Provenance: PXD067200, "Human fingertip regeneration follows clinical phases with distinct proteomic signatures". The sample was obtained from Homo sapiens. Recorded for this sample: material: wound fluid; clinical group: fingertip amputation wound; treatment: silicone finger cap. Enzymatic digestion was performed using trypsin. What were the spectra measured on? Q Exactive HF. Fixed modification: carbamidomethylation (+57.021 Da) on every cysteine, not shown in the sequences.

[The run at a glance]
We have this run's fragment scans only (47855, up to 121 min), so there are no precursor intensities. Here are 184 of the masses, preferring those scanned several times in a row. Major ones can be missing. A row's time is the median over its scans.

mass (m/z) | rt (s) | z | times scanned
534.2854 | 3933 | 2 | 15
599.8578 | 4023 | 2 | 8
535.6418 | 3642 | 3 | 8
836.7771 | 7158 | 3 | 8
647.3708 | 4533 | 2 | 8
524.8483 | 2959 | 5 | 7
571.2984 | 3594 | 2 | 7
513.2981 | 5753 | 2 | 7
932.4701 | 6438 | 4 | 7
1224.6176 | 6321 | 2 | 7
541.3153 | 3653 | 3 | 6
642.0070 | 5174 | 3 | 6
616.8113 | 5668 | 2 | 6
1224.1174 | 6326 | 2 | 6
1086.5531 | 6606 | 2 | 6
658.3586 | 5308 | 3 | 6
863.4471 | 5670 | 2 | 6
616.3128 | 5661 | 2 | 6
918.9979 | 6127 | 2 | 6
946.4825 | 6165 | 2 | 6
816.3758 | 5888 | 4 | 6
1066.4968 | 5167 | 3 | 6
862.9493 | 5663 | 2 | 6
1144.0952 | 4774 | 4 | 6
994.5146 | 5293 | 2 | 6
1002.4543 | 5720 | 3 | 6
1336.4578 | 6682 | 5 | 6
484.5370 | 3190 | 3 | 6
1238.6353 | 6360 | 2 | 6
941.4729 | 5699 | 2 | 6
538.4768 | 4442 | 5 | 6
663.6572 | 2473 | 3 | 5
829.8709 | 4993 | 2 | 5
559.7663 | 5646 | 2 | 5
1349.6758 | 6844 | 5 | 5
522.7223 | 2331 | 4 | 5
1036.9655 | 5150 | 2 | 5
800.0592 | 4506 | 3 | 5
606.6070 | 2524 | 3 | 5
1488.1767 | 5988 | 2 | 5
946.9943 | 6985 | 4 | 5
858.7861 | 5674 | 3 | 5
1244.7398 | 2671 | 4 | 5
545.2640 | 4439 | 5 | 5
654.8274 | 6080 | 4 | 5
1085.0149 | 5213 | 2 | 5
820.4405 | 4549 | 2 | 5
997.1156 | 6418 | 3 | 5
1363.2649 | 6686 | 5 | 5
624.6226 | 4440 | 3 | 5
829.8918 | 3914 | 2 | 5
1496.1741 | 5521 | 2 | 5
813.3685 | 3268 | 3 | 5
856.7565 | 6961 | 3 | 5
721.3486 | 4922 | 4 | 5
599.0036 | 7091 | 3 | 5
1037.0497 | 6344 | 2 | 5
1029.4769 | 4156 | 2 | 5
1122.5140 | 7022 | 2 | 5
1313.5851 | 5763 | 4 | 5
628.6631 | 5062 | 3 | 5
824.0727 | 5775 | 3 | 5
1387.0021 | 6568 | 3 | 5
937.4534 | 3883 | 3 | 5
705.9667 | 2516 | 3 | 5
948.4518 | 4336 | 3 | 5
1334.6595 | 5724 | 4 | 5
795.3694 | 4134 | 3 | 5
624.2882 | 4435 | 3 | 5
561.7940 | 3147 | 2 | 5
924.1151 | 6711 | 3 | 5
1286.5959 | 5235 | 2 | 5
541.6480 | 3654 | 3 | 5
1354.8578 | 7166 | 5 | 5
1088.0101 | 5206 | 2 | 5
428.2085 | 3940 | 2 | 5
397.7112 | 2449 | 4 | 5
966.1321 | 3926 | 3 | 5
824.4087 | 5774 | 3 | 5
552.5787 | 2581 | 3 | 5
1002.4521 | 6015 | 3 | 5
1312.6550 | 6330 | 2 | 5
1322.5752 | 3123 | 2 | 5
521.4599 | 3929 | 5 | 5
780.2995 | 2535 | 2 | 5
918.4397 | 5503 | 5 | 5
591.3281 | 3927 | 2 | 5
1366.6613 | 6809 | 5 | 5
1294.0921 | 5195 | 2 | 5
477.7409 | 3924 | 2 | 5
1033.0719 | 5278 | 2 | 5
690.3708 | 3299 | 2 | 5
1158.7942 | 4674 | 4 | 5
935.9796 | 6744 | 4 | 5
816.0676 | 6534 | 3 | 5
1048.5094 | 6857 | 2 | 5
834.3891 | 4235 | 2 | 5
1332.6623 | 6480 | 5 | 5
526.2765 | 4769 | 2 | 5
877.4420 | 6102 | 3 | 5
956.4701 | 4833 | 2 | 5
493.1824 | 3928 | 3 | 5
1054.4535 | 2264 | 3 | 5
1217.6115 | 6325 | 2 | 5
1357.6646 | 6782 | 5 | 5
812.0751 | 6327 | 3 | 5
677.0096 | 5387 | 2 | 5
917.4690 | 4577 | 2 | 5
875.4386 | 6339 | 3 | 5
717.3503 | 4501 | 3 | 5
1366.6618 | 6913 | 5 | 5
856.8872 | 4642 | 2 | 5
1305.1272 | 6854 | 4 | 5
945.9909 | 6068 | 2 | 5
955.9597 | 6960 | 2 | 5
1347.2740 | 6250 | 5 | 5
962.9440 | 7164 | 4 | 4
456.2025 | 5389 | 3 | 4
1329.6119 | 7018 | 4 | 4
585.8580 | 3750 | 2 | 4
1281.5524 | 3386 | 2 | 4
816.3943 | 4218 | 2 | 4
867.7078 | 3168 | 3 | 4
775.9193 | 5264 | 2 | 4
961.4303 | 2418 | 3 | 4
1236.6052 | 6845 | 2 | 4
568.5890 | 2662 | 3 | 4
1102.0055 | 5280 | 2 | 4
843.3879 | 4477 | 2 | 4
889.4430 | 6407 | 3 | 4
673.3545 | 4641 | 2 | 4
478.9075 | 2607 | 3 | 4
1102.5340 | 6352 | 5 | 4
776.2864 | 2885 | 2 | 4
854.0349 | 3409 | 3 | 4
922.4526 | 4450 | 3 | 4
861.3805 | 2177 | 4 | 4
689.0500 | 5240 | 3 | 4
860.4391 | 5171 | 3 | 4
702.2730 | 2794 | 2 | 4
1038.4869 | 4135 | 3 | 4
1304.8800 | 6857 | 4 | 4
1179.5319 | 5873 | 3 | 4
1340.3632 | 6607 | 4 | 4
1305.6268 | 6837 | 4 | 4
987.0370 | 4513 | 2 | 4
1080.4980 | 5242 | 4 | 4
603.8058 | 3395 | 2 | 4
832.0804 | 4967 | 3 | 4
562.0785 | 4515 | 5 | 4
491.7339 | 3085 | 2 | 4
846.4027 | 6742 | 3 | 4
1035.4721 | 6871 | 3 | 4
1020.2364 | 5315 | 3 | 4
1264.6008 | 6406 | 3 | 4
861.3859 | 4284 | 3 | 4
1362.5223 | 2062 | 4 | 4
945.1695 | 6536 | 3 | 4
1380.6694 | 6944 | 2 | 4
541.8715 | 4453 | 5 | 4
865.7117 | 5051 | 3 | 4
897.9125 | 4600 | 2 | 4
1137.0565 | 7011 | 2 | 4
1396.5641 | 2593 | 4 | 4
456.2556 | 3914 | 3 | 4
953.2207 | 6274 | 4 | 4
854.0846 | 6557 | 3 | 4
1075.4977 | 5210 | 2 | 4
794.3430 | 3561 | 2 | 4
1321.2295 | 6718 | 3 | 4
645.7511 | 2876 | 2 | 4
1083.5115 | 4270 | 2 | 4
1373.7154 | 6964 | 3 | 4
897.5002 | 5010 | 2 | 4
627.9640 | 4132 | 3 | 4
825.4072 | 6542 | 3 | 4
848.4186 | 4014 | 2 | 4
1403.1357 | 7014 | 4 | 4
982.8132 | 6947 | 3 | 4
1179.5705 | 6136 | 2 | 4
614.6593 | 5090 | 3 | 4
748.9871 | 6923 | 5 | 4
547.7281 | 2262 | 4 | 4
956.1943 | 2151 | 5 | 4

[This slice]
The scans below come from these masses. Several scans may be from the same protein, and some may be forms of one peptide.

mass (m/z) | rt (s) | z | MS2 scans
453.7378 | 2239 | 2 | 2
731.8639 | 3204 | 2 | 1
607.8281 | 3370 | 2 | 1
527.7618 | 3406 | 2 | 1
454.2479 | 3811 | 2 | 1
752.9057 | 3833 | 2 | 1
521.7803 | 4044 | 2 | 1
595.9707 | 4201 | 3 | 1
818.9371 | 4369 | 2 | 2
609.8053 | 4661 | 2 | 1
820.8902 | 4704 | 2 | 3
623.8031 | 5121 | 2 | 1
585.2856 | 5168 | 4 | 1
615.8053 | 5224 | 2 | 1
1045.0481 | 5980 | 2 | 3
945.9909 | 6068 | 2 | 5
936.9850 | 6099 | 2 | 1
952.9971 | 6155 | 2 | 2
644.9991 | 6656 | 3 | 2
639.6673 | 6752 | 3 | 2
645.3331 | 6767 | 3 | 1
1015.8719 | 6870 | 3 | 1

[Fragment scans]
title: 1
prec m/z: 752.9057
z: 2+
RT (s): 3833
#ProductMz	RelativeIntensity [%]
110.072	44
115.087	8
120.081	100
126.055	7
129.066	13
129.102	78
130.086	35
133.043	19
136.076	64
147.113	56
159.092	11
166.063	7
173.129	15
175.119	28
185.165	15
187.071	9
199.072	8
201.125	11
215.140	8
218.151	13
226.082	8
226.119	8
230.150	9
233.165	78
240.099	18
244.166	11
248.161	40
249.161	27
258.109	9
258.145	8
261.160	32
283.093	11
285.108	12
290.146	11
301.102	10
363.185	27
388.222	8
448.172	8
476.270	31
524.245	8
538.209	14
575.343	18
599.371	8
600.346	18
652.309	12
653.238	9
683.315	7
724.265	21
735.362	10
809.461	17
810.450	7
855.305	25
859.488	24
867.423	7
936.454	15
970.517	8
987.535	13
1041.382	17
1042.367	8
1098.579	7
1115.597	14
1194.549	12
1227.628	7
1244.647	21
Rank 1: FLEQQNK[Acetyl]VLDTK
Certainty: 0.90
From: Keratin, type II cytoskeletal 6C (KRT6C, P48668) (or a close relative)
Peaks accounted for:
120.081  immonium F
129.102  y_1-H2O
130.086  y_1-NH3
147.113  y_1
230.150  y_2-H2O
233.165  a_2
240.099  internal EQ-H2O
248.161  y_2
258.109  internal EQ
261.160  b_2
363.185  y_3
476.270  y_4
575.343  y_5
859.488  y_7
970.517  y_8-NH3
1098.579  y_9-NH3
1115.597  y_9
1227.628  y_10-NH3
1244.647  y_10

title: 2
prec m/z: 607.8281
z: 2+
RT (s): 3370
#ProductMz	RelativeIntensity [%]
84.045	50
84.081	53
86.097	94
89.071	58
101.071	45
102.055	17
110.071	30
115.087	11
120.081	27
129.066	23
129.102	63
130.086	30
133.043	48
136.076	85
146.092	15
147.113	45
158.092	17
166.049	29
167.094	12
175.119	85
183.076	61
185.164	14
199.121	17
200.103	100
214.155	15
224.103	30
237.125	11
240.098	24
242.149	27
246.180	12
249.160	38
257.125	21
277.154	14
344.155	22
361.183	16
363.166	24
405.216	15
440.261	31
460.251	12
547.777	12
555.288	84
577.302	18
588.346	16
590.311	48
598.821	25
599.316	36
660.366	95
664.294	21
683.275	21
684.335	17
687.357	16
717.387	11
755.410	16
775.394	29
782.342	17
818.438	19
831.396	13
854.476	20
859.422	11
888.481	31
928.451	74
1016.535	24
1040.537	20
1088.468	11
Rank 1: [Acetyl]-RQLDSIVGER
Certainty: 0.85
Other candidates: something unlisted (confidence 0.15)
From: Keratin, type II cytoskeletal 6C (KRT6C, P48668) (or a close relative)
Peaks accounted for:
84.045  immonium E-H2O
86.097  immonium L/I
101.071  immonium Q
102.055  immonium E
158.092  y_1-NH3
175.119  y_1
199.121  b_1
344.155  y_3-NH3
361.183  y_3
440.261  b_3
460.251  y_4
555.288  b_4
598.821  prec-H2O 2+
599.316  prec-NH3 2+
660.366  y_6
755.410  b_6
775.394  y_7
854.476  b_7
888.481  y_8
1016.535  y_9
1040.537  b_9

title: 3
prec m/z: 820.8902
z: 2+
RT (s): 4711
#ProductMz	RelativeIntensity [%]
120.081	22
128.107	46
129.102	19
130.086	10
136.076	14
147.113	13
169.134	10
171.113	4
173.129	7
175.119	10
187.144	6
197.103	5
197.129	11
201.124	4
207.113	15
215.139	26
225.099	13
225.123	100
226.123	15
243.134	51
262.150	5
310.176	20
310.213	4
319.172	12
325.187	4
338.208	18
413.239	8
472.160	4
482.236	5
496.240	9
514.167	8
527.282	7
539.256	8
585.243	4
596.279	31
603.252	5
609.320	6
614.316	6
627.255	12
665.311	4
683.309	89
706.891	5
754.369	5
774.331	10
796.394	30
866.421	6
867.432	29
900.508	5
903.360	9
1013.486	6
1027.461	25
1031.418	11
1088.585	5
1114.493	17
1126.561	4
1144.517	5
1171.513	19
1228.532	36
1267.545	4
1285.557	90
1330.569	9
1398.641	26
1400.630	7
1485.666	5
Rank 1: [Acetyl]-ISIGGGSCAISGGYGSR
Certainty: 0.85
Other candidates: something unlisted (confidence 0.15)
From: Keratin, type II cytoskeletal 6C (KRT6C, P48668) (or a close relative)
Peaks accounted for:
128.107  a_1
136.076  immonium Y
171.113  internal IG
173.129  internal SI-CO
175.119  y_1
201.124  internal SI
215.139  a_2
225.123  b_2-H2O
243.134  b_2
262.150  y_2
319.172  y_3
338.208  b_3-H2O
413.239  b_4
482.236  y_4
527.282  b_6
539.256  y_5
596.279  y_6
614.316  b_7
683.309  y_7
796.394  y_8
867.432  y_9
1027.461  y_10
1114.493  y_11
1171.513  y_12
1228.532  y_13
1267.545  y_14-H2O
1285.557  y_14
1398.641  y_15
1485.666  y_16

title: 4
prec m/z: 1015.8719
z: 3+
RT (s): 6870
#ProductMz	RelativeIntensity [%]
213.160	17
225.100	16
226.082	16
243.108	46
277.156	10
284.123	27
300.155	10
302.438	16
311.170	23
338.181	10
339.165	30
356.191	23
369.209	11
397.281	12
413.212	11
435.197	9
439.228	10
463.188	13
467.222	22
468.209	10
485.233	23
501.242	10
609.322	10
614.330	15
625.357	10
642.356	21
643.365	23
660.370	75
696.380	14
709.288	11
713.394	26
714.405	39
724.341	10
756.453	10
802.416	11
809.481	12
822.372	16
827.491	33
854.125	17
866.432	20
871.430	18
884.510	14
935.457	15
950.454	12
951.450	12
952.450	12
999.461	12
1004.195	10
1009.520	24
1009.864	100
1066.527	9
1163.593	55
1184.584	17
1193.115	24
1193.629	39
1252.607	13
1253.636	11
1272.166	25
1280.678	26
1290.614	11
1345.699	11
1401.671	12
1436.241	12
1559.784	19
Rank 1: QNLEPLFEQYINNLRRQLDSIVGER via the M+1 peak
Certainty: 0.60
Other candidates: something unlisted (confidence 0.40)
From: Keratin, type II cytoskeletal 6C (KRT6C, P48668) (or a close relative), if the peptide is right
Peaks accounted for:
213.160  internal IV
225.100  b_2-H2O
226.082  b_2-NH3
243.108  b_2
277.156  internal YI
338.181  b_3-H2O
339.165  b_3-NH3
356.191  b_3
467.222  b_4-H2O
468.209  b_4-NH3
485.233  b_4
642.356  y_6-H2O
643.365  y_6-H2O isotope
660.370  y_6
1009.520  prec-H2O 3+
1009.864  prec-NH3 3+
1193.115  b_19 2+
1272.166  y_21-NH3 2+
1280.678  y_21 2+

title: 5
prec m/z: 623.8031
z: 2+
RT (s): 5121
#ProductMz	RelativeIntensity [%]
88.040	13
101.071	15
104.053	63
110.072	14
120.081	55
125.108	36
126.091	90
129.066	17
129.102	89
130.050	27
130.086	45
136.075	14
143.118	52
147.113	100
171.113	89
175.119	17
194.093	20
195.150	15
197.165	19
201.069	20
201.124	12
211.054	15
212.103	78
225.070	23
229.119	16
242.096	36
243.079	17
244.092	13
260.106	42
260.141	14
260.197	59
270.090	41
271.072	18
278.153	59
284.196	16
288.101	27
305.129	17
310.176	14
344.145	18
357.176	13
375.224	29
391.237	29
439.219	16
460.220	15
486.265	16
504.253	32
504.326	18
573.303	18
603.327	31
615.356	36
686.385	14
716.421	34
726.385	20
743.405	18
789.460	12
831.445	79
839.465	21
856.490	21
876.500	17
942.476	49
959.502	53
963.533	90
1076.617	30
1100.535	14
Rank 1: [Acetyl]-NMQDLVEDLK
Certainty: 0.70
Other candidates: something unlisted (confidence 0.30)
From: Keratin, type II cytoskeletal 6C (KRT6C, P48668) (or a close relative), if the peptide is right
Peaks accounted for:
88.040  immonium D
101.071  immonium Q
104.053  immonium M
129.066  a_1
129.102  y_1-H2O
130.086  y_1-NH3
147.113  y_1
260.106  a_2
260.197  y_2
270.090  b_2-H2O
271.072  b_2-NH3
288.101  b_2
344.145  internal VED
357.176  internal QDL
375.224  y_3
716.421  y_6
831.445  y_7
942.476  y_8-NH3
959.502  y_8

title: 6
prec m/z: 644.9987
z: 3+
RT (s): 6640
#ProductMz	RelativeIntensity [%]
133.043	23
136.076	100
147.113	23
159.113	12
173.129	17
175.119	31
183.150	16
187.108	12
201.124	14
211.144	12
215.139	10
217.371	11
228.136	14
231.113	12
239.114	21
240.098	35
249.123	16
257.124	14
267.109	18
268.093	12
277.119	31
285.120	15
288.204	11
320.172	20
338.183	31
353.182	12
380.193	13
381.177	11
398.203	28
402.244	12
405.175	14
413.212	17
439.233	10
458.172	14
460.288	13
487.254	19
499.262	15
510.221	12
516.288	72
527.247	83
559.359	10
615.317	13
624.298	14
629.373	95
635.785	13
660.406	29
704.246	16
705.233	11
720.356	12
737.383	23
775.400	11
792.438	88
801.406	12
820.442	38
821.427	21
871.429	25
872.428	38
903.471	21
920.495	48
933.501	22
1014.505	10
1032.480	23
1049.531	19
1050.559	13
Rank 1: [Acetyl]-QNLEPLFEQYINNLR
Certainty: 0.80
Other candidates: something unlisted (confidence 0.20)
From: Keratin, type II cytoskeletal 6C (KRT6C, P48668) (or a close relative), if the peptide is right
Peaks accounted for:
136.076  immonium Y
175.119  y_1
183.150  internal PL-CO
211.144  internal PL
228.136  internal NL
249.123  internal FE-CO
257.124  a_2
267.109  b_2-H2O
268.093  b_2-NH3
277.119  internal FE
285.120  b_2
288.204  y_2
380.193  b_3-H2O
381.177  b_3-NH3
398.203  b_3
402.244  y_3
405.175  internal FEQ
487.254  internal EPLF
499.262  y_4-NH3
510.221  b_4-NH3
516.288  y_4
527.247  b_4
615.317  internal PLFEQ
624.298  b_5
629.373  y_5
720.356  b_6-NH3
737.383  b_6
792.438  y_6
903.471  y_7-NH3
920.495  y_7
1049.531  y_8

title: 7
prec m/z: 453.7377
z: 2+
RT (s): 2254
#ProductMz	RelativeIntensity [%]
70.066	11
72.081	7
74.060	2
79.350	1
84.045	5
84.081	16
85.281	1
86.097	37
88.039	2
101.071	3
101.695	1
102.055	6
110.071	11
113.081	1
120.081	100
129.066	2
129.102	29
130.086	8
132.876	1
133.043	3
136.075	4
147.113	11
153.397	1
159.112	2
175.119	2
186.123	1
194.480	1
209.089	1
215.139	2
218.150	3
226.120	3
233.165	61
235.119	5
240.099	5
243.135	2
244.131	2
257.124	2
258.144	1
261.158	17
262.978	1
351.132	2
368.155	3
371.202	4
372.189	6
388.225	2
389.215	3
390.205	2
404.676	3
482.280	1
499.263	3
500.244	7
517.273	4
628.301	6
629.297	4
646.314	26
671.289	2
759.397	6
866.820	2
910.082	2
Compared with scan 1, the neutral mass is about 598.34 Da lighter. Shared peaks include that scan's b_2 and y_1. Shifted by that mass: that scan's y_9 to 517.273 (y_4 here).
Rank 1: FLEQQNK
Certainty: 0.99
From: Keratin, type II cytoskeletal 6C (KRT6C, P48668) (or a close relative)
Peaks accounted for:
84.045  immonium E-H2O
84.081  immonium K-NH3
86.097  immonium L/I
101.071  immonium Q
102.055  immonium E
120.081  immonium F
129.102  y_1-H2O
130.086  y_1-NH3
147.113  y_1
215.139  internal LE-CO
233.165  a_2
243.135  internal LE
244.131  y_2-NH3
257.124  internal QQ
261.158  b_2
371.202  y_6-H2O 2+
372.189  b_3-H2O
389.215  y_3
390.205  b_3
499.263  y_4-H2O
500.244  b_4-H2O
517.273  y_4
628.301  b_5-H2O
629.297  b_5-NH3
646.314  b_5
759.397  y_6

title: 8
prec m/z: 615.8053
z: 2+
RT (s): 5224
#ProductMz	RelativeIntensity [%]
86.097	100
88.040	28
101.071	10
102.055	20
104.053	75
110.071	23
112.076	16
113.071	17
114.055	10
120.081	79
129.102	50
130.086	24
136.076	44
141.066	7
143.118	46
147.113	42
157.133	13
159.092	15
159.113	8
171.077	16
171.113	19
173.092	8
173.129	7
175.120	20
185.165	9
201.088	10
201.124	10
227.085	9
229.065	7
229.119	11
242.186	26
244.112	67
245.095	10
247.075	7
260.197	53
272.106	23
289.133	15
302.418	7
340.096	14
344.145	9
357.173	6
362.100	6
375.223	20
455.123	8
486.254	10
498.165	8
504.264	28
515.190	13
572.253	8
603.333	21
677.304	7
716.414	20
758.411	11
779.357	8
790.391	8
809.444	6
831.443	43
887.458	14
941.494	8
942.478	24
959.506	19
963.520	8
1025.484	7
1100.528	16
Rank 1: [Delta:H(2)C(2)]-NMQDLVEDLK
Certainty: 0.90
From: Keratin, type II cytoskeletal 6C (KRT6C, P48668) (or a close relative)
Peaks accounted for:
86.097  immonium L/I
88.040  immonium D
101.071  immonium Q
102.055  immonium E
104.053  immonium M
113.071  a_1
129.102  y_1-H2O
130.086  y_1-NH3
141.066  b_1
147.113  y_1
201.124  internal DL-CO
229.119  internal DL
242.186  y_2-H2O
244.112  a_2
260.197  y_2
272.106  b_2
344.145  internal VED
357.173  internal QDL
375.223  y_3
486.254  y_4-H2O
498.165  b_4-NH3
504.264  y_4
515.190  b_4
603.333  y_5
716.414  y_6
831.443  y_7
941.494  y_8-H2O
942.478  y_8-NH3
959.506  y_8

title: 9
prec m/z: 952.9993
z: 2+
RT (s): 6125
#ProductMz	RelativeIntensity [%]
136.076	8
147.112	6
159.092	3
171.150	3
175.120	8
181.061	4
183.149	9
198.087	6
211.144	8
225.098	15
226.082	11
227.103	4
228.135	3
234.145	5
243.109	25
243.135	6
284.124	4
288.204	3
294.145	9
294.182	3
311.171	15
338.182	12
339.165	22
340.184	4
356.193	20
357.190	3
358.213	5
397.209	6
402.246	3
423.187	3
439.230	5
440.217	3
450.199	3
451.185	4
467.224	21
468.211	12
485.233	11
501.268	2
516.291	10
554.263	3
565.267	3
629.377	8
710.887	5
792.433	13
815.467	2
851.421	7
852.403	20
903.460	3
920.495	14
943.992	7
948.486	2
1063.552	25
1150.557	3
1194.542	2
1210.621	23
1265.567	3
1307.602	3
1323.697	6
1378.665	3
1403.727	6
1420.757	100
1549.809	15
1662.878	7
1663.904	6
Rank 1: QNLEPLFE[Methyl]QYINNLR
Certainty: 0.90
From: Keratin, type II cytoskeletal 6C (KRT6C, P48668) (or a close relative)
Peaks accounted for:
136.076  immonium Y
175.120  y_1
183.149  internal PL-CO
211.144  internal PL
225.098  b_2-H2O
226.082  b_2-NH3
227.103  internal EP
228.135  internal NL
243.109  b_2
243.135  internal LE
288.204  y_2
338.182  b_3-H2O
339.165  b_3-NH3
340.184  internal LEP
356.193  b_3
358.213  internal PLF
402.246  y_3
467.224  b_4-H2O
468.211  b_4-NH3
485.233  b_4
501.268  internal PLFE[Methyl]
516.291  y_4
565.267  b_5-NH3
629.377  y_5
710.887  y_11 2+
792.433  y_6
903.460  y_7-NH3
920.495  y_7
943.992  prec-H2O 2+
1063.552  y_8
1210.621  y_9
1323.697  y_10
1403.727  y_11-NH3
1420.757  y_11
1549.809  y_12
1662.878  y_13

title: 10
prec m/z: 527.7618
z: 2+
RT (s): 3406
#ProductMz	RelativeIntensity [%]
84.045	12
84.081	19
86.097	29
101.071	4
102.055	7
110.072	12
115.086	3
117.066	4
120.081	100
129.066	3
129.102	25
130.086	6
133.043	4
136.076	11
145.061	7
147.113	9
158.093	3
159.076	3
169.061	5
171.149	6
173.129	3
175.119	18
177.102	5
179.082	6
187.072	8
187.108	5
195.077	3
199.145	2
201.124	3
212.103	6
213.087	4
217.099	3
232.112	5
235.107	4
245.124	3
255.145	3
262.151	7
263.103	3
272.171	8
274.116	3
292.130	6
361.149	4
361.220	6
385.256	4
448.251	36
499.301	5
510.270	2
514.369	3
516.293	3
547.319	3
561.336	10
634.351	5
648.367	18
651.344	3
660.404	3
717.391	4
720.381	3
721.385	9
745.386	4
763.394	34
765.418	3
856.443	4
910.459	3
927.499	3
Rank 1: SGFS[Formyl]SISVSR
Certainty: 0.90
From: Keratin, type II cytoskeletal 6C (KRT6C, P48668) (or a close relative)
Peaks accounted for:
86.097  immonium L/I
117.066  a_2
120.081  immonium F
145.061  b_2
158.093  y_1-NH3
173.129  internal SI-CO
175.119  y_1
187.108  internal SV
201.124  internal SI
235.107  internal FS[Formyl]-CO
245.124  y_2-NH3
262.151  y_2
263.103  internal FS[Formyl]
274.116  b_3-H2O
292.130  b_3
361.220  y_3
448.251  y_4
561.336  y_5
648.367  y_6
745.386  y_7-H2O
763.394  y_7
910.459  y_8

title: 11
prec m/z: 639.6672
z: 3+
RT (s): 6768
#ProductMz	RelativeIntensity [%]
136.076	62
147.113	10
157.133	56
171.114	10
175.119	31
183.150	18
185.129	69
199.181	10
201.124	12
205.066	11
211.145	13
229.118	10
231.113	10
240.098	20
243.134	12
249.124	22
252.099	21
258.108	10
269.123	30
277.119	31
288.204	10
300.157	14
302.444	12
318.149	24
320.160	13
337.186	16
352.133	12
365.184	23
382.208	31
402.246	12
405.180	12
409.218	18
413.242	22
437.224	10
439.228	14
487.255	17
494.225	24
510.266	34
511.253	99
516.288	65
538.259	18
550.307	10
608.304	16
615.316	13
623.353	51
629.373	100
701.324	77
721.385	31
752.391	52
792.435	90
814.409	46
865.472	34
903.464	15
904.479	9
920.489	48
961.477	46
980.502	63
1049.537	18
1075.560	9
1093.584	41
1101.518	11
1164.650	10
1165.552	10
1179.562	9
Relative to scan 9, this peptide measures about 12.00 Da heavier. Recurring here: scan 9's y_1, y_2, y_3, y_4, y_5, y_6 and y_7.
Rank 1: [Delta:H(2)C(2)]-QNLEPLFEQYINNLR
Certainty: 0.85
Other candidates: something unlisted (confidence 0.15)
From: Keratin, type II cytoskeletal 6C (KRT6C, P48668) (or a close relative)
Peaks accounted for:
136.076  immonium Y
175.119  y_1
183.150  internal PL-CO
211.145  internal PL
240.098  internal EQ-H2O
243.134  internal LE
249.124  internal FE-CO
252.099  b_2-NH3
258.108  internal EQ
269.123  b_2
277.119  internal FE
288.204  y_2
365.184  b_3-NH3
382.208  b_3
402.246  y_3
405.180  internal FEQ
487.255  internal EPLF
494.225  b_4-NH3
511.253  b_4
516.288  y_4
608.304  b_5
615.316  internal PLFEQ
629.373  y_5
721.385  b_6
792.435  y_6
903.464  y_7-NH3
920.489  y_7
1049.537  y_8

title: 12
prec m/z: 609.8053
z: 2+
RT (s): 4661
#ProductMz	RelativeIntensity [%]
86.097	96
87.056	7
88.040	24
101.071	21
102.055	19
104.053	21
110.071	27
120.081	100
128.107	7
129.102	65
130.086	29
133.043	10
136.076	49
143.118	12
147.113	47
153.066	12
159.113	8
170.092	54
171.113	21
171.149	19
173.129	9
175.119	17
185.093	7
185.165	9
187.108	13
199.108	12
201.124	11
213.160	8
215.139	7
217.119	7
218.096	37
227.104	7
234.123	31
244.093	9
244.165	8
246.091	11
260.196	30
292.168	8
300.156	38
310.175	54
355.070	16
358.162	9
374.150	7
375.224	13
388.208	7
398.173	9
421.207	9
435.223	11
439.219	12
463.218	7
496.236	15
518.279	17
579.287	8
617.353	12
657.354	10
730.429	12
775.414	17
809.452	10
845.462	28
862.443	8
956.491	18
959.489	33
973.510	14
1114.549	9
Compared with scan 8, the neutral mass is about 12.00 Da lighter. Shared peaks include scan 8's y_1, y_2 and y_3.
Rank 1: NMQDLVE[Methyl]DLK
Certainty: 0.90
From: Keratin, type II cytoskeletal 6C (KRT6C, P48668) (or a close relative)
Peaks accounted for:
86.097  immonium L/I
87.056  a_1
88.040  immonium D
101.071  immonium Q
104.053  immonium M
129.102  y_1-H2O
130.086  y_1-NH3
147.113  y_1
218.096  a_2
246.091  b_2
260.196  y_2
358.162  internal VE[Methyl]D
374.150  b_3
375.224  y_3
518.279  y_4
617.353  y_5
730.429  y_6
845.462  y_7
956.491  y_8-NH3
973.510  y_8

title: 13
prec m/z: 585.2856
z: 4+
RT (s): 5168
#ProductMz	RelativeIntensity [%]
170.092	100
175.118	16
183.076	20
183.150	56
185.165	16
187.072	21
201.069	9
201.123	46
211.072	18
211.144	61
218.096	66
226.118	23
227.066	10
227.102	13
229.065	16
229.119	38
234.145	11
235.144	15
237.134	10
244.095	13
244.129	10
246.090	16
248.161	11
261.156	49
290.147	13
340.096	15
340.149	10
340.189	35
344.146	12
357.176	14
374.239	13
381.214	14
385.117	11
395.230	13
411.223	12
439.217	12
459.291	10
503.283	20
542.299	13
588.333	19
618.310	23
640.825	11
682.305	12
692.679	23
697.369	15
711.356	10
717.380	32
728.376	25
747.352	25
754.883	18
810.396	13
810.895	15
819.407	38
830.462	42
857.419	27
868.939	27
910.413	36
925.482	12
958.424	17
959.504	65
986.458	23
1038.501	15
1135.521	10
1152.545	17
Rank 1: NMQDLVEDLKNKYEDEINK
Certainty: 0.99
From: Keratin, type II cytoskeletal 6C (KRT6C, P48668) (or a close relative)
Peaks accounted for:
218.096  a_2
229.065  b_2-NH3
244.129  y_2-NH3
246.090  b_2
261.156  y_2
344.146  internal VED
357.176  internal QDL
374.239  y_3
503.283  y_4
618.310  y_5
640.825  y_10 2+
697.369  y_11 2+
747.352  y_6
754.883  y_12 2+
810.396  y_13-H2O 2+
810.895  y_13-NH3 2+
819.407  y_13 2+
868.939  y_14 2+
910.413  y_7
925.482  y_15 2+
1038.501  y_8
1135.521  y_9-NH3
1152.545  y_9

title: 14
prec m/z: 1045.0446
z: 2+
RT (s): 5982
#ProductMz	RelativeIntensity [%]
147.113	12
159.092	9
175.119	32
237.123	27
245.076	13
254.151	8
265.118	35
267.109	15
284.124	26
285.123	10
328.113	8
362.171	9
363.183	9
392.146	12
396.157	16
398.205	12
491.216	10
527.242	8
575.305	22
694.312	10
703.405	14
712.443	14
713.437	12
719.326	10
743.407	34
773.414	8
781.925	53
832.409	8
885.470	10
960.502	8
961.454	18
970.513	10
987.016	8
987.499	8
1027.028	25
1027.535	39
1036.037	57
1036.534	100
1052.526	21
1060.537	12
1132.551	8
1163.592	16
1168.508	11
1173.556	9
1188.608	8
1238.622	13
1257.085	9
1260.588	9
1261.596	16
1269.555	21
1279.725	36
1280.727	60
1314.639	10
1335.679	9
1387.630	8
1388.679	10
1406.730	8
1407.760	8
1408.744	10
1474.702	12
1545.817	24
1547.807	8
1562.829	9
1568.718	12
Rank 1: [Acetyl]-QNLEPLFEQYINNLRR
Certainty: 0.40
Other candidates: something unlisted (confidence 0.60)
From: Keratin, type II cytoskeletal 6C (KRT6C, P48668) (or a close relative), if the peptide is right
Peaks accounted for:
175.119  y_1
267.109  b_2-H2O
285.123  b_2
398.205  b_3
527.242  b_4
773.414  y_12-NH3 2+
781.925  y_12 2+
1036.037  prec-H2O 2+
1036.534  prec-NH3 2+
1188.608  y_9-NH3
1335.679  y_10-NH3
1545.817  y_12-NH3
1562.829  y_12

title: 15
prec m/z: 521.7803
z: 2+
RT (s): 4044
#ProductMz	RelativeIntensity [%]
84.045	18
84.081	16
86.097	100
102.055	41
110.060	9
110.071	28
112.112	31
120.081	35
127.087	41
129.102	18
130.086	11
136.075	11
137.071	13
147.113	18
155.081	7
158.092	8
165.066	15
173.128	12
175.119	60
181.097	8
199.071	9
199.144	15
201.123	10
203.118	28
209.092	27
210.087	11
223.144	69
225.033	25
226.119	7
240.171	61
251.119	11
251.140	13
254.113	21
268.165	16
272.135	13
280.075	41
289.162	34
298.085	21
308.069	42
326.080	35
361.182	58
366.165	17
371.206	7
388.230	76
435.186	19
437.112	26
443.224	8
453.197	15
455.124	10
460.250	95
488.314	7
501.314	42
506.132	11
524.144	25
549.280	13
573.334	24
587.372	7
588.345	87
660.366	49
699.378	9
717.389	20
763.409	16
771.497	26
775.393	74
Relative to scan 2, the neutral mass is about 172.10 Da lighter. Recurring here: scan 2's y_1, y_3, y_4, y_6 and y_7. Moved by the same mass: scan 2's b_3 to 268.165 (b_2 here).
Rank 1: [Delta:H(2)C(2)]-QLDSIVGER
Certainty: 0.60
Other candidates: something unlisted (confidence 0.40)
From: Keratin, type II cytoskeletal 6C (KRT6C, P48668) (or a close relative), if the peptide is right
Peaks accounted for:
84.045  immonium E-H2O
86.097  immonium L/I
102.055  immonium E
127.087  a_1
155.081  b_1
158.092  y_1-NH3
175.119  y_1
240.171  a_2
251.140  b_2-NH3
268.165  b_2
361.182  y_3
366.165  b_3-NH3
443.224  y_4-NH3
453.197  b_4-NH3
460.250  y_4
573.334  y_5
660.366  y_6
775.393  y_7

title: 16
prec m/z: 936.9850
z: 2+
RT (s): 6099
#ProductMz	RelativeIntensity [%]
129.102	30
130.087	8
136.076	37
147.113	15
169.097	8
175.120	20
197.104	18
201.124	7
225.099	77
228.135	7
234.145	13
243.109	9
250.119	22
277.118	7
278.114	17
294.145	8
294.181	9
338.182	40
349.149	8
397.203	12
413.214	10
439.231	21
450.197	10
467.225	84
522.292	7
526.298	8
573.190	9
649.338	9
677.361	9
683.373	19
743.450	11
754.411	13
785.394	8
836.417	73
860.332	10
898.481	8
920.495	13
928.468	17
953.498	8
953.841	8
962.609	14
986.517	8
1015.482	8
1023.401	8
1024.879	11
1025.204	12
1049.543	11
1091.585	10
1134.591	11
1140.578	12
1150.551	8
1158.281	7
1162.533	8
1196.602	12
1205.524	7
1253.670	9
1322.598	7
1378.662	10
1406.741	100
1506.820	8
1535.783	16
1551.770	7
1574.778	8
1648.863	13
Rank 1: not identified

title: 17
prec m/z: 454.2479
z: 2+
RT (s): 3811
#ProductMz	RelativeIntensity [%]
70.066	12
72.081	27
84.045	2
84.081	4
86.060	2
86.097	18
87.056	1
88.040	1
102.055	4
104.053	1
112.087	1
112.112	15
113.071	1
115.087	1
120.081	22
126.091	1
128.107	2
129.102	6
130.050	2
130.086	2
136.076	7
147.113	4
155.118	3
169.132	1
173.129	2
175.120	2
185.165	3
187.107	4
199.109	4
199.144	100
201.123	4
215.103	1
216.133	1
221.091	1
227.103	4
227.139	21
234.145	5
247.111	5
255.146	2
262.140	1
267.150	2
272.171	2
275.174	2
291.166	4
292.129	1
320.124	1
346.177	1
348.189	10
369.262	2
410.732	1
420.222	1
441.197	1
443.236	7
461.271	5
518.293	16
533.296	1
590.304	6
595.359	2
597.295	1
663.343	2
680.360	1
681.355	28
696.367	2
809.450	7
Rank 1: [Delta:H(2)C(2)]-SLYGLGGSK
Certainty: 0.65
Other candidates: something unlisted (confidence 0.35)
From: Keratin, type II cytoskeletal 6C (KRT6C, P48668) (or a close relative), if the peptide is right
Peaks accounted for:
84.081  immonium K-NH3
86.060  a_1
86.097  immonium L/I
129.102  y_1-H2O
130.086  y_1-NH3
136.076  immonium Y
147.113  y_1
199.144  a_2
216.133  y_2-H2O
221.091  internal YG
227.139  b_2
234.145  y_2
291.166  y_3
348.189  y_4
461.271  y_5
518.293  y_6
663.343  y_7-H2O
681.355  y_7

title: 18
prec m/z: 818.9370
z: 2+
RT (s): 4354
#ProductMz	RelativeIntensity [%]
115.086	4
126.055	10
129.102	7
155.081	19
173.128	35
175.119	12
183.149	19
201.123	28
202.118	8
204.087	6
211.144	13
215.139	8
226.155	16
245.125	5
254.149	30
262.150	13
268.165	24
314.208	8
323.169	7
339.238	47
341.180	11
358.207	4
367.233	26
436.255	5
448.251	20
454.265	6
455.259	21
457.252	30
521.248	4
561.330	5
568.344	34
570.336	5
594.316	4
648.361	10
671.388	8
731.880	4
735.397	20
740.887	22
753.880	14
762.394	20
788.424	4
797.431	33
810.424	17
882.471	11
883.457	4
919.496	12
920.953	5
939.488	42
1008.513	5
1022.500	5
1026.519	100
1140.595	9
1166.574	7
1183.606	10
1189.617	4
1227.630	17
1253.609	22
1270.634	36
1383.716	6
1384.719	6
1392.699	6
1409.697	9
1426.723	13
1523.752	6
Compared with scan 10, this peptide measures about 582.35 Da heavier. Recurring here: scan 10's y_1, y_2, y_4, y_5 and y_6.
Rank 1: LPGVSR[Deamidated]SGFSSISVSR
Certainty: 0.90
From: Keratin, type II cytoskeletal 6C (KRT6C, P48668) (or a close relative)
Peaks accounted for:
155.081  internal PG
173.128  internal SI-CO
175.119  y_1
183.149  a_2
201.123  internal SI
211.144  b_2
245.125  y_2-NH3
254.149  internal PGV
262.150  y_2
268.165  b_3
339.238  a_4
341.180  internal PGVS
367.233  b_4
436.255  b_5-H2O
448.251  y_4
454.265  b_5
561.330  y_5
648.361  y_6
731.880  b_15 2+
735.397  y_7
753.880  y_15-NH3 2+
762.394  y_15 2+
810.424  prec-NH3 2+
882.471  y_8
939.488  y_9
1008.513  y_10-H2O
1026.519  y_10
1166.574  y_11-NH3
1183.606  y_11
1189.617  b_12
1253.609  y_12-NH3
1270.634  y_12
1409.697  y_14-NH3
1426.723  y_14

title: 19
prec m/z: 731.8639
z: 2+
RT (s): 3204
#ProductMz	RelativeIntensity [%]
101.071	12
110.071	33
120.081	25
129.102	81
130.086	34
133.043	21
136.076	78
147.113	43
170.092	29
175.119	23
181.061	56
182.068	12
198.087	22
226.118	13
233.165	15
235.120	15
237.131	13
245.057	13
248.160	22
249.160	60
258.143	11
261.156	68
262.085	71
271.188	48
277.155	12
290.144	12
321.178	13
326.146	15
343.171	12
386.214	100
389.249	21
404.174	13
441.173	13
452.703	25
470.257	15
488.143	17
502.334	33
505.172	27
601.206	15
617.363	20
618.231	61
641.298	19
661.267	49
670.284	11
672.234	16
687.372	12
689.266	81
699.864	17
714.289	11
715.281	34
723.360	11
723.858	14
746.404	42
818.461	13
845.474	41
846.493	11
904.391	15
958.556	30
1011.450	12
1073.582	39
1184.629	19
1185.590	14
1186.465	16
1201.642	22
Rank 1: NM[Oxidation]QDLVEDLKNK
Certainty: 0.99
From: Keratin, type II cytoskeletal 6C (KRT6C, P48668) (or a close relative)
Peaks accounted for:
101.071  immonium Q
129.102  y_1-H2O
130.086  y_1-NH3
147.113  y_1
198.087  b_2-CH4SO
245.057  b_2-NH3
261.156  y_2
262.085  b_2
326.146  b_3-CH4SO
389.249  y_3
441.173  b_4-CH4SO
488.143  b_4-NH3
502.334  y_4
505.172  b_4
617.363  y_5
699.864  prec-CH4SO 2+
746.404  y_6
845.474  y_7
958.556  y_8
1073.582  y_9
1201.642  y_10

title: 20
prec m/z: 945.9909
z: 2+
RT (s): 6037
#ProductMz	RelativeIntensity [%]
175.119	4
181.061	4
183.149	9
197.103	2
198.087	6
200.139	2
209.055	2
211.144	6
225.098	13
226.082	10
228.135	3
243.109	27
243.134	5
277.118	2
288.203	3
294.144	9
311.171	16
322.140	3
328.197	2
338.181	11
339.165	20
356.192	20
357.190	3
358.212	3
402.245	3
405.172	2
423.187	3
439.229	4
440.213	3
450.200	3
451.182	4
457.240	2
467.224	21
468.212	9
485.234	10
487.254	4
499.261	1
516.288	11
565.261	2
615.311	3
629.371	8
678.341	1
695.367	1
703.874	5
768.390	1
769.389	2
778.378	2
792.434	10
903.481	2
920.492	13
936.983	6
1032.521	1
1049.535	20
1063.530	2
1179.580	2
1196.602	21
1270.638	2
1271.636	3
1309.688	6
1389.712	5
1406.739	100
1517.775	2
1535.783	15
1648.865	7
Relative to scan 9, this peptide measures about 14.02 Da lighter. Recurring here: that scan's b_4, y_1, y_2, y_3, y_4, y_5, y_6 and y_7. Moved by the same mass, divided by the ion's charge: that scan's y_8 to 1049.535, y_9 to 1196.602, y_10 to 1309.688, y_11 to 1406.739, y_11 2+ to 703.874.
Rank 1: QNLEPLFEQYINNLR
Certainty: 0.99
From: Keratin, type II cytoskeletal 6C (KRT6C, P48668) (or a close relative)
Peaks accounted for:
175.119  y_1
183.149  internal PL-CO
200.139  internal NL-CO
211.144  internal PL
225.098  b_2-H2O
226.082  b_2-NH3
228.135  internal NL
243.109  b_2
243.134  internal LE
277.118  internal FE
288.203  y_2
328.197  a_3
338.181  b_3-H2O
339.165  b_3-NH3
356.192  b_3
358.212  internal PLF
402.245  y_3
457.240  a_4
467.224  b_4-H2O
468.212  b_4-NH3
485.234  b_4
487.254  internal EPLF
499.261  y_4-NH3
516.288  y_4
565.261  b_5-NH3
615.311  internal PLFEQ
629.371  y_5
678.341  b_6-NH3
695.367  b_6
703.874  y_11 2+
768.390  y_12 2+
778.378  internal PLFEQY
792.434  y_6
920.492  y_7
936.983  prec-H2O 2+
1049.535  y_8
1179.580  y_9-NH3
1196.602  y_9
1309.688  y_10
1389.712  y_11-NH3
1406.739  y_11
1517.775  y_12-H2O
1535.783  y_12
1648.865  y_13

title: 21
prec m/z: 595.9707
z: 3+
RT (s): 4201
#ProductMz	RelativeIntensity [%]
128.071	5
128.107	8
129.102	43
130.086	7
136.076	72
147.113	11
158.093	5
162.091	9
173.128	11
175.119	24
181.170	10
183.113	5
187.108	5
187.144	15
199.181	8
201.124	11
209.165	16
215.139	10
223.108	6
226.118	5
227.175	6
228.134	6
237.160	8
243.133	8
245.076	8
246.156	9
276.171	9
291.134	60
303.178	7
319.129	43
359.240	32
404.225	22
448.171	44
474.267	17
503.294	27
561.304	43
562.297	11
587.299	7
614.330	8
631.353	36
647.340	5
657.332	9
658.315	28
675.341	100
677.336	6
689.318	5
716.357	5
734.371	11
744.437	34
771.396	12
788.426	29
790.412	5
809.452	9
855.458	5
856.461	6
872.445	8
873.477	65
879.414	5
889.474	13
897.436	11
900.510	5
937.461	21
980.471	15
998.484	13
Rank 1: FKLEESYTLNSDLAR
Certainty: 0.98
From: Leukocyte elastase inhibitor (SERPINB1, P30740)
Peaks accounted for:
136.076  immonium Y
158.093  y_1-NH3
175.119  y_1
187.144  internal TL-CO
215.139  internal TL
228.134  internal LN
243.133  internal LE
246.156  y_2
276.171  b_2
359.240  y_3
474.267  y_4
561.304  y_5
647.340  b_5
657.332  y_6-H2O
658.315  y_6-NH3
675.341  y_6
716.357  b_6-H2O
734.371  b_6
771.396  y_7-NH3
788.426  y_7
872.445  y_8-NH3
889.474  y_8
897.436  b_7
980.471  b_8-H2O
998.484  b_8

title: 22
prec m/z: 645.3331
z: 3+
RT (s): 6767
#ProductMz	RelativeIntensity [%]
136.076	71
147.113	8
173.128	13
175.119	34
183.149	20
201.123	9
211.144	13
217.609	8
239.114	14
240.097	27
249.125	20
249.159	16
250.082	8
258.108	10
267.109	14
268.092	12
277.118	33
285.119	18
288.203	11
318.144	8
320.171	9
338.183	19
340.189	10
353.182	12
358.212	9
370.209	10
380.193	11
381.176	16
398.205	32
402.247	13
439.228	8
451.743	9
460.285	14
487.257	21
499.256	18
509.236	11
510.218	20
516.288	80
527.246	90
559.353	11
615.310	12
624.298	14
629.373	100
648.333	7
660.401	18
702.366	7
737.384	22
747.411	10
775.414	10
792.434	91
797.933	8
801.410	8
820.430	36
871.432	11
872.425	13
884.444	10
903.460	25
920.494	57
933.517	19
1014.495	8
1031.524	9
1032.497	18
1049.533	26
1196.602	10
Relative to scan 20, the neutral mass is about 43.01 Da heavier. Shared peaks include that scan's y_2, y_3, y_4, y_5, y_6, y_7, y_8 and y_9.
Rank 1: [Carbamyl]-QNLEPLFEQYINNLR
Certainty: 0.85
Other candidates: something unlisted (confidence 0.15)
From: Keratin, type II cytoskeletal 6C (KRT6C, P48668) (or a close relative)
Peaks accounted for:
136.076  immonium Y
175.119  y_1
183.149  internal PL-CO
211.144  internal PL
240.097  internal EQ-H2O
249.125  internal FE-CO
258.108  internal EQ
277.118  internal FE
288.203  y_2
340.189  internal LEP
358.212  internal PLF
402.247  y_3
487.257  internal EPLF
499.256  y_4-NH3
516.288  y_4
615.310  internal PLFEQ
629.373  y_5
775.414  y_6-NH3
792.434  y_6
903.460  y_7-NH3
920.494  y_7
1014.495  b_8
1031.524  y_8-H2O
1049.533  y_8
1196.602  y_9

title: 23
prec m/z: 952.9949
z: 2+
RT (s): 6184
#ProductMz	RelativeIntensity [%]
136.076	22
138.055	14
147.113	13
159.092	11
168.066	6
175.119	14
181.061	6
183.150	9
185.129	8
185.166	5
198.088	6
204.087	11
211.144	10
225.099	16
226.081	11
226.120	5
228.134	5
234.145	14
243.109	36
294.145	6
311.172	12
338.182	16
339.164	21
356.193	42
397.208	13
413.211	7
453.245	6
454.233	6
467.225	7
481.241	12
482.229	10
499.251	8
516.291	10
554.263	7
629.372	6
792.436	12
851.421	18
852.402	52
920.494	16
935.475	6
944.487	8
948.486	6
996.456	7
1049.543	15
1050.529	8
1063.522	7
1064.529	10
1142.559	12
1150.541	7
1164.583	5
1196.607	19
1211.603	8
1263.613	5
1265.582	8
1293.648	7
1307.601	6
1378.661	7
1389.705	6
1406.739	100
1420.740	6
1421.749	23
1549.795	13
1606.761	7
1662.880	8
The same precursor as scan 9. A modification may sit on another residue here, which would move the fragments between the two sites. Shared peaks include scan 9's b_3, y_1, y_4, y_5, y_6, y_7, y_12 and y_13.
Rank 1: QNLE[Methyl]PLFEQYINNLR
Certainty: 0.90
From: Keratin, type II cytoskeletal 6C (KRT6C, P48668) (or a close relative)
Peaks accounted for:
136.076  immonium Y
175.119  y_1
183.150  internal PL-CO
211.144  internal PL
225.099  b_2-H2O
226.081  b_2-NH3
228.134  internal NL
243.109  b_2
338.182  b_3-H2O
339.164  b_3-NH3
356.193  b_3
481.241  b_4-H2O
482.229  b_4-NH3
499.251  b_4
516.291  y_4
629.372  y_5
792.436  y_6
920.494  y_7
944.487  prec-NH3 2+
1049.543  y_8
1196.607  y_9
1389.705  b_11
1406.739  y_11
1549.795  y_12
1662.880  y_13

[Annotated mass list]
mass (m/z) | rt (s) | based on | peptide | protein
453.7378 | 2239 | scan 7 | FLEQQNK | KRT6C (or a close relative)
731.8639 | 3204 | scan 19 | NM[Oxidation]QDLVEDLKNK | KRT6C (or a close relative)
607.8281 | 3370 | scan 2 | [Acetyl]-RQLDSIVGER | KRT6C (or a close relative)
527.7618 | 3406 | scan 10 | SGFS[Formyl]SISVSR | KRT6C (or a close relative)
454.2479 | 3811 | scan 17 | [Delta:H(2)C(2)]-SLYGLGGSK (uncertain) | KRT6C (or a close relative), if the peptide is right
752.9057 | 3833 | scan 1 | FLEQQNK[Acetyl]VLDTK | KRT6C (or a close relative)
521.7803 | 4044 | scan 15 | [Delta:H(2)C(2)]-QLDSIVGER (uncertain) | KRT6C (or a close relative), if the peptide is right
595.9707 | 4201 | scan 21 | FKLEESYTLNSDLAR | SERPINB1
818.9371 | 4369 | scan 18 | LPGVSR[Deamidated]SGFSSISVSR | KRT6C (or a close relative)
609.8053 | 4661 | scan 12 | NMQDLVE[Methyl]DLK | KRT6C (or a close relative)
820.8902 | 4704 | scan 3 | [Acetyl]-ISIGGGSCAISGGYGSR | KRT6C (or a close relative)
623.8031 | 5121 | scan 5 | [Acetyl]-NMQDLVEDLK (uncertain) | KRT6C (or a close relative), if the peptide is right
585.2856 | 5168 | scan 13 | NMQDLVEDLKNKYEDEINK | KRT6C (or a close relative)
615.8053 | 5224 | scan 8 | [Delta:H(2)C(2)]-NMQDLVEDLK | KRT6C (or a close relative)
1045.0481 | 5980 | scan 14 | [Acetyl]-QNLEPLFEQYINNLRR (only a guess) | KRT6C (or a close relative), if the peptide is right
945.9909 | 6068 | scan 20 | QNLEPLFEQYINNLR | KRT6C (or a close relative)
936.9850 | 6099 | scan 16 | unknown | -
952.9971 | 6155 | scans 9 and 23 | QNLEPLFE[Methyl]QYINNLR | KRT6C (or a close relative)
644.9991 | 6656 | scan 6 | [Acetyl]-QNLEPLFEQYINNLR (uncertain) | KRT6C (or a close relative), if the peptide is right
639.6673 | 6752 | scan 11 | [Delta:H(2)C(2)]-QNLEPLFEQYINNLR | KRT6C (or a close relative)
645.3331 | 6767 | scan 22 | [Carbamyl]-QNLEPLFEQYINNLR | KRT6C (or a close relative)
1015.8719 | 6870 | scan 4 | QNLEPLFEQYINNLRRQLDSIVGER via the M+1 peak (uncertain) | KRT6C (or a close relative), if the peptide is right

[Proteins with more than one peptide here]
- Scans 1, 2, 3, 7, 8, 9, 10, 11, 12, 13, 18, 19, 20, 22 and 23: 10 peptides of Keratin, type II cytoskeletal 6C (KRT6C, P48668). These scans cover residues 25-40, 70-86, 183-194, 208-232 and 241-259 of its 564 residues. Each could also come from a close relative. Scans 4, 5, 6, 14, 15 and 17 may belong here too.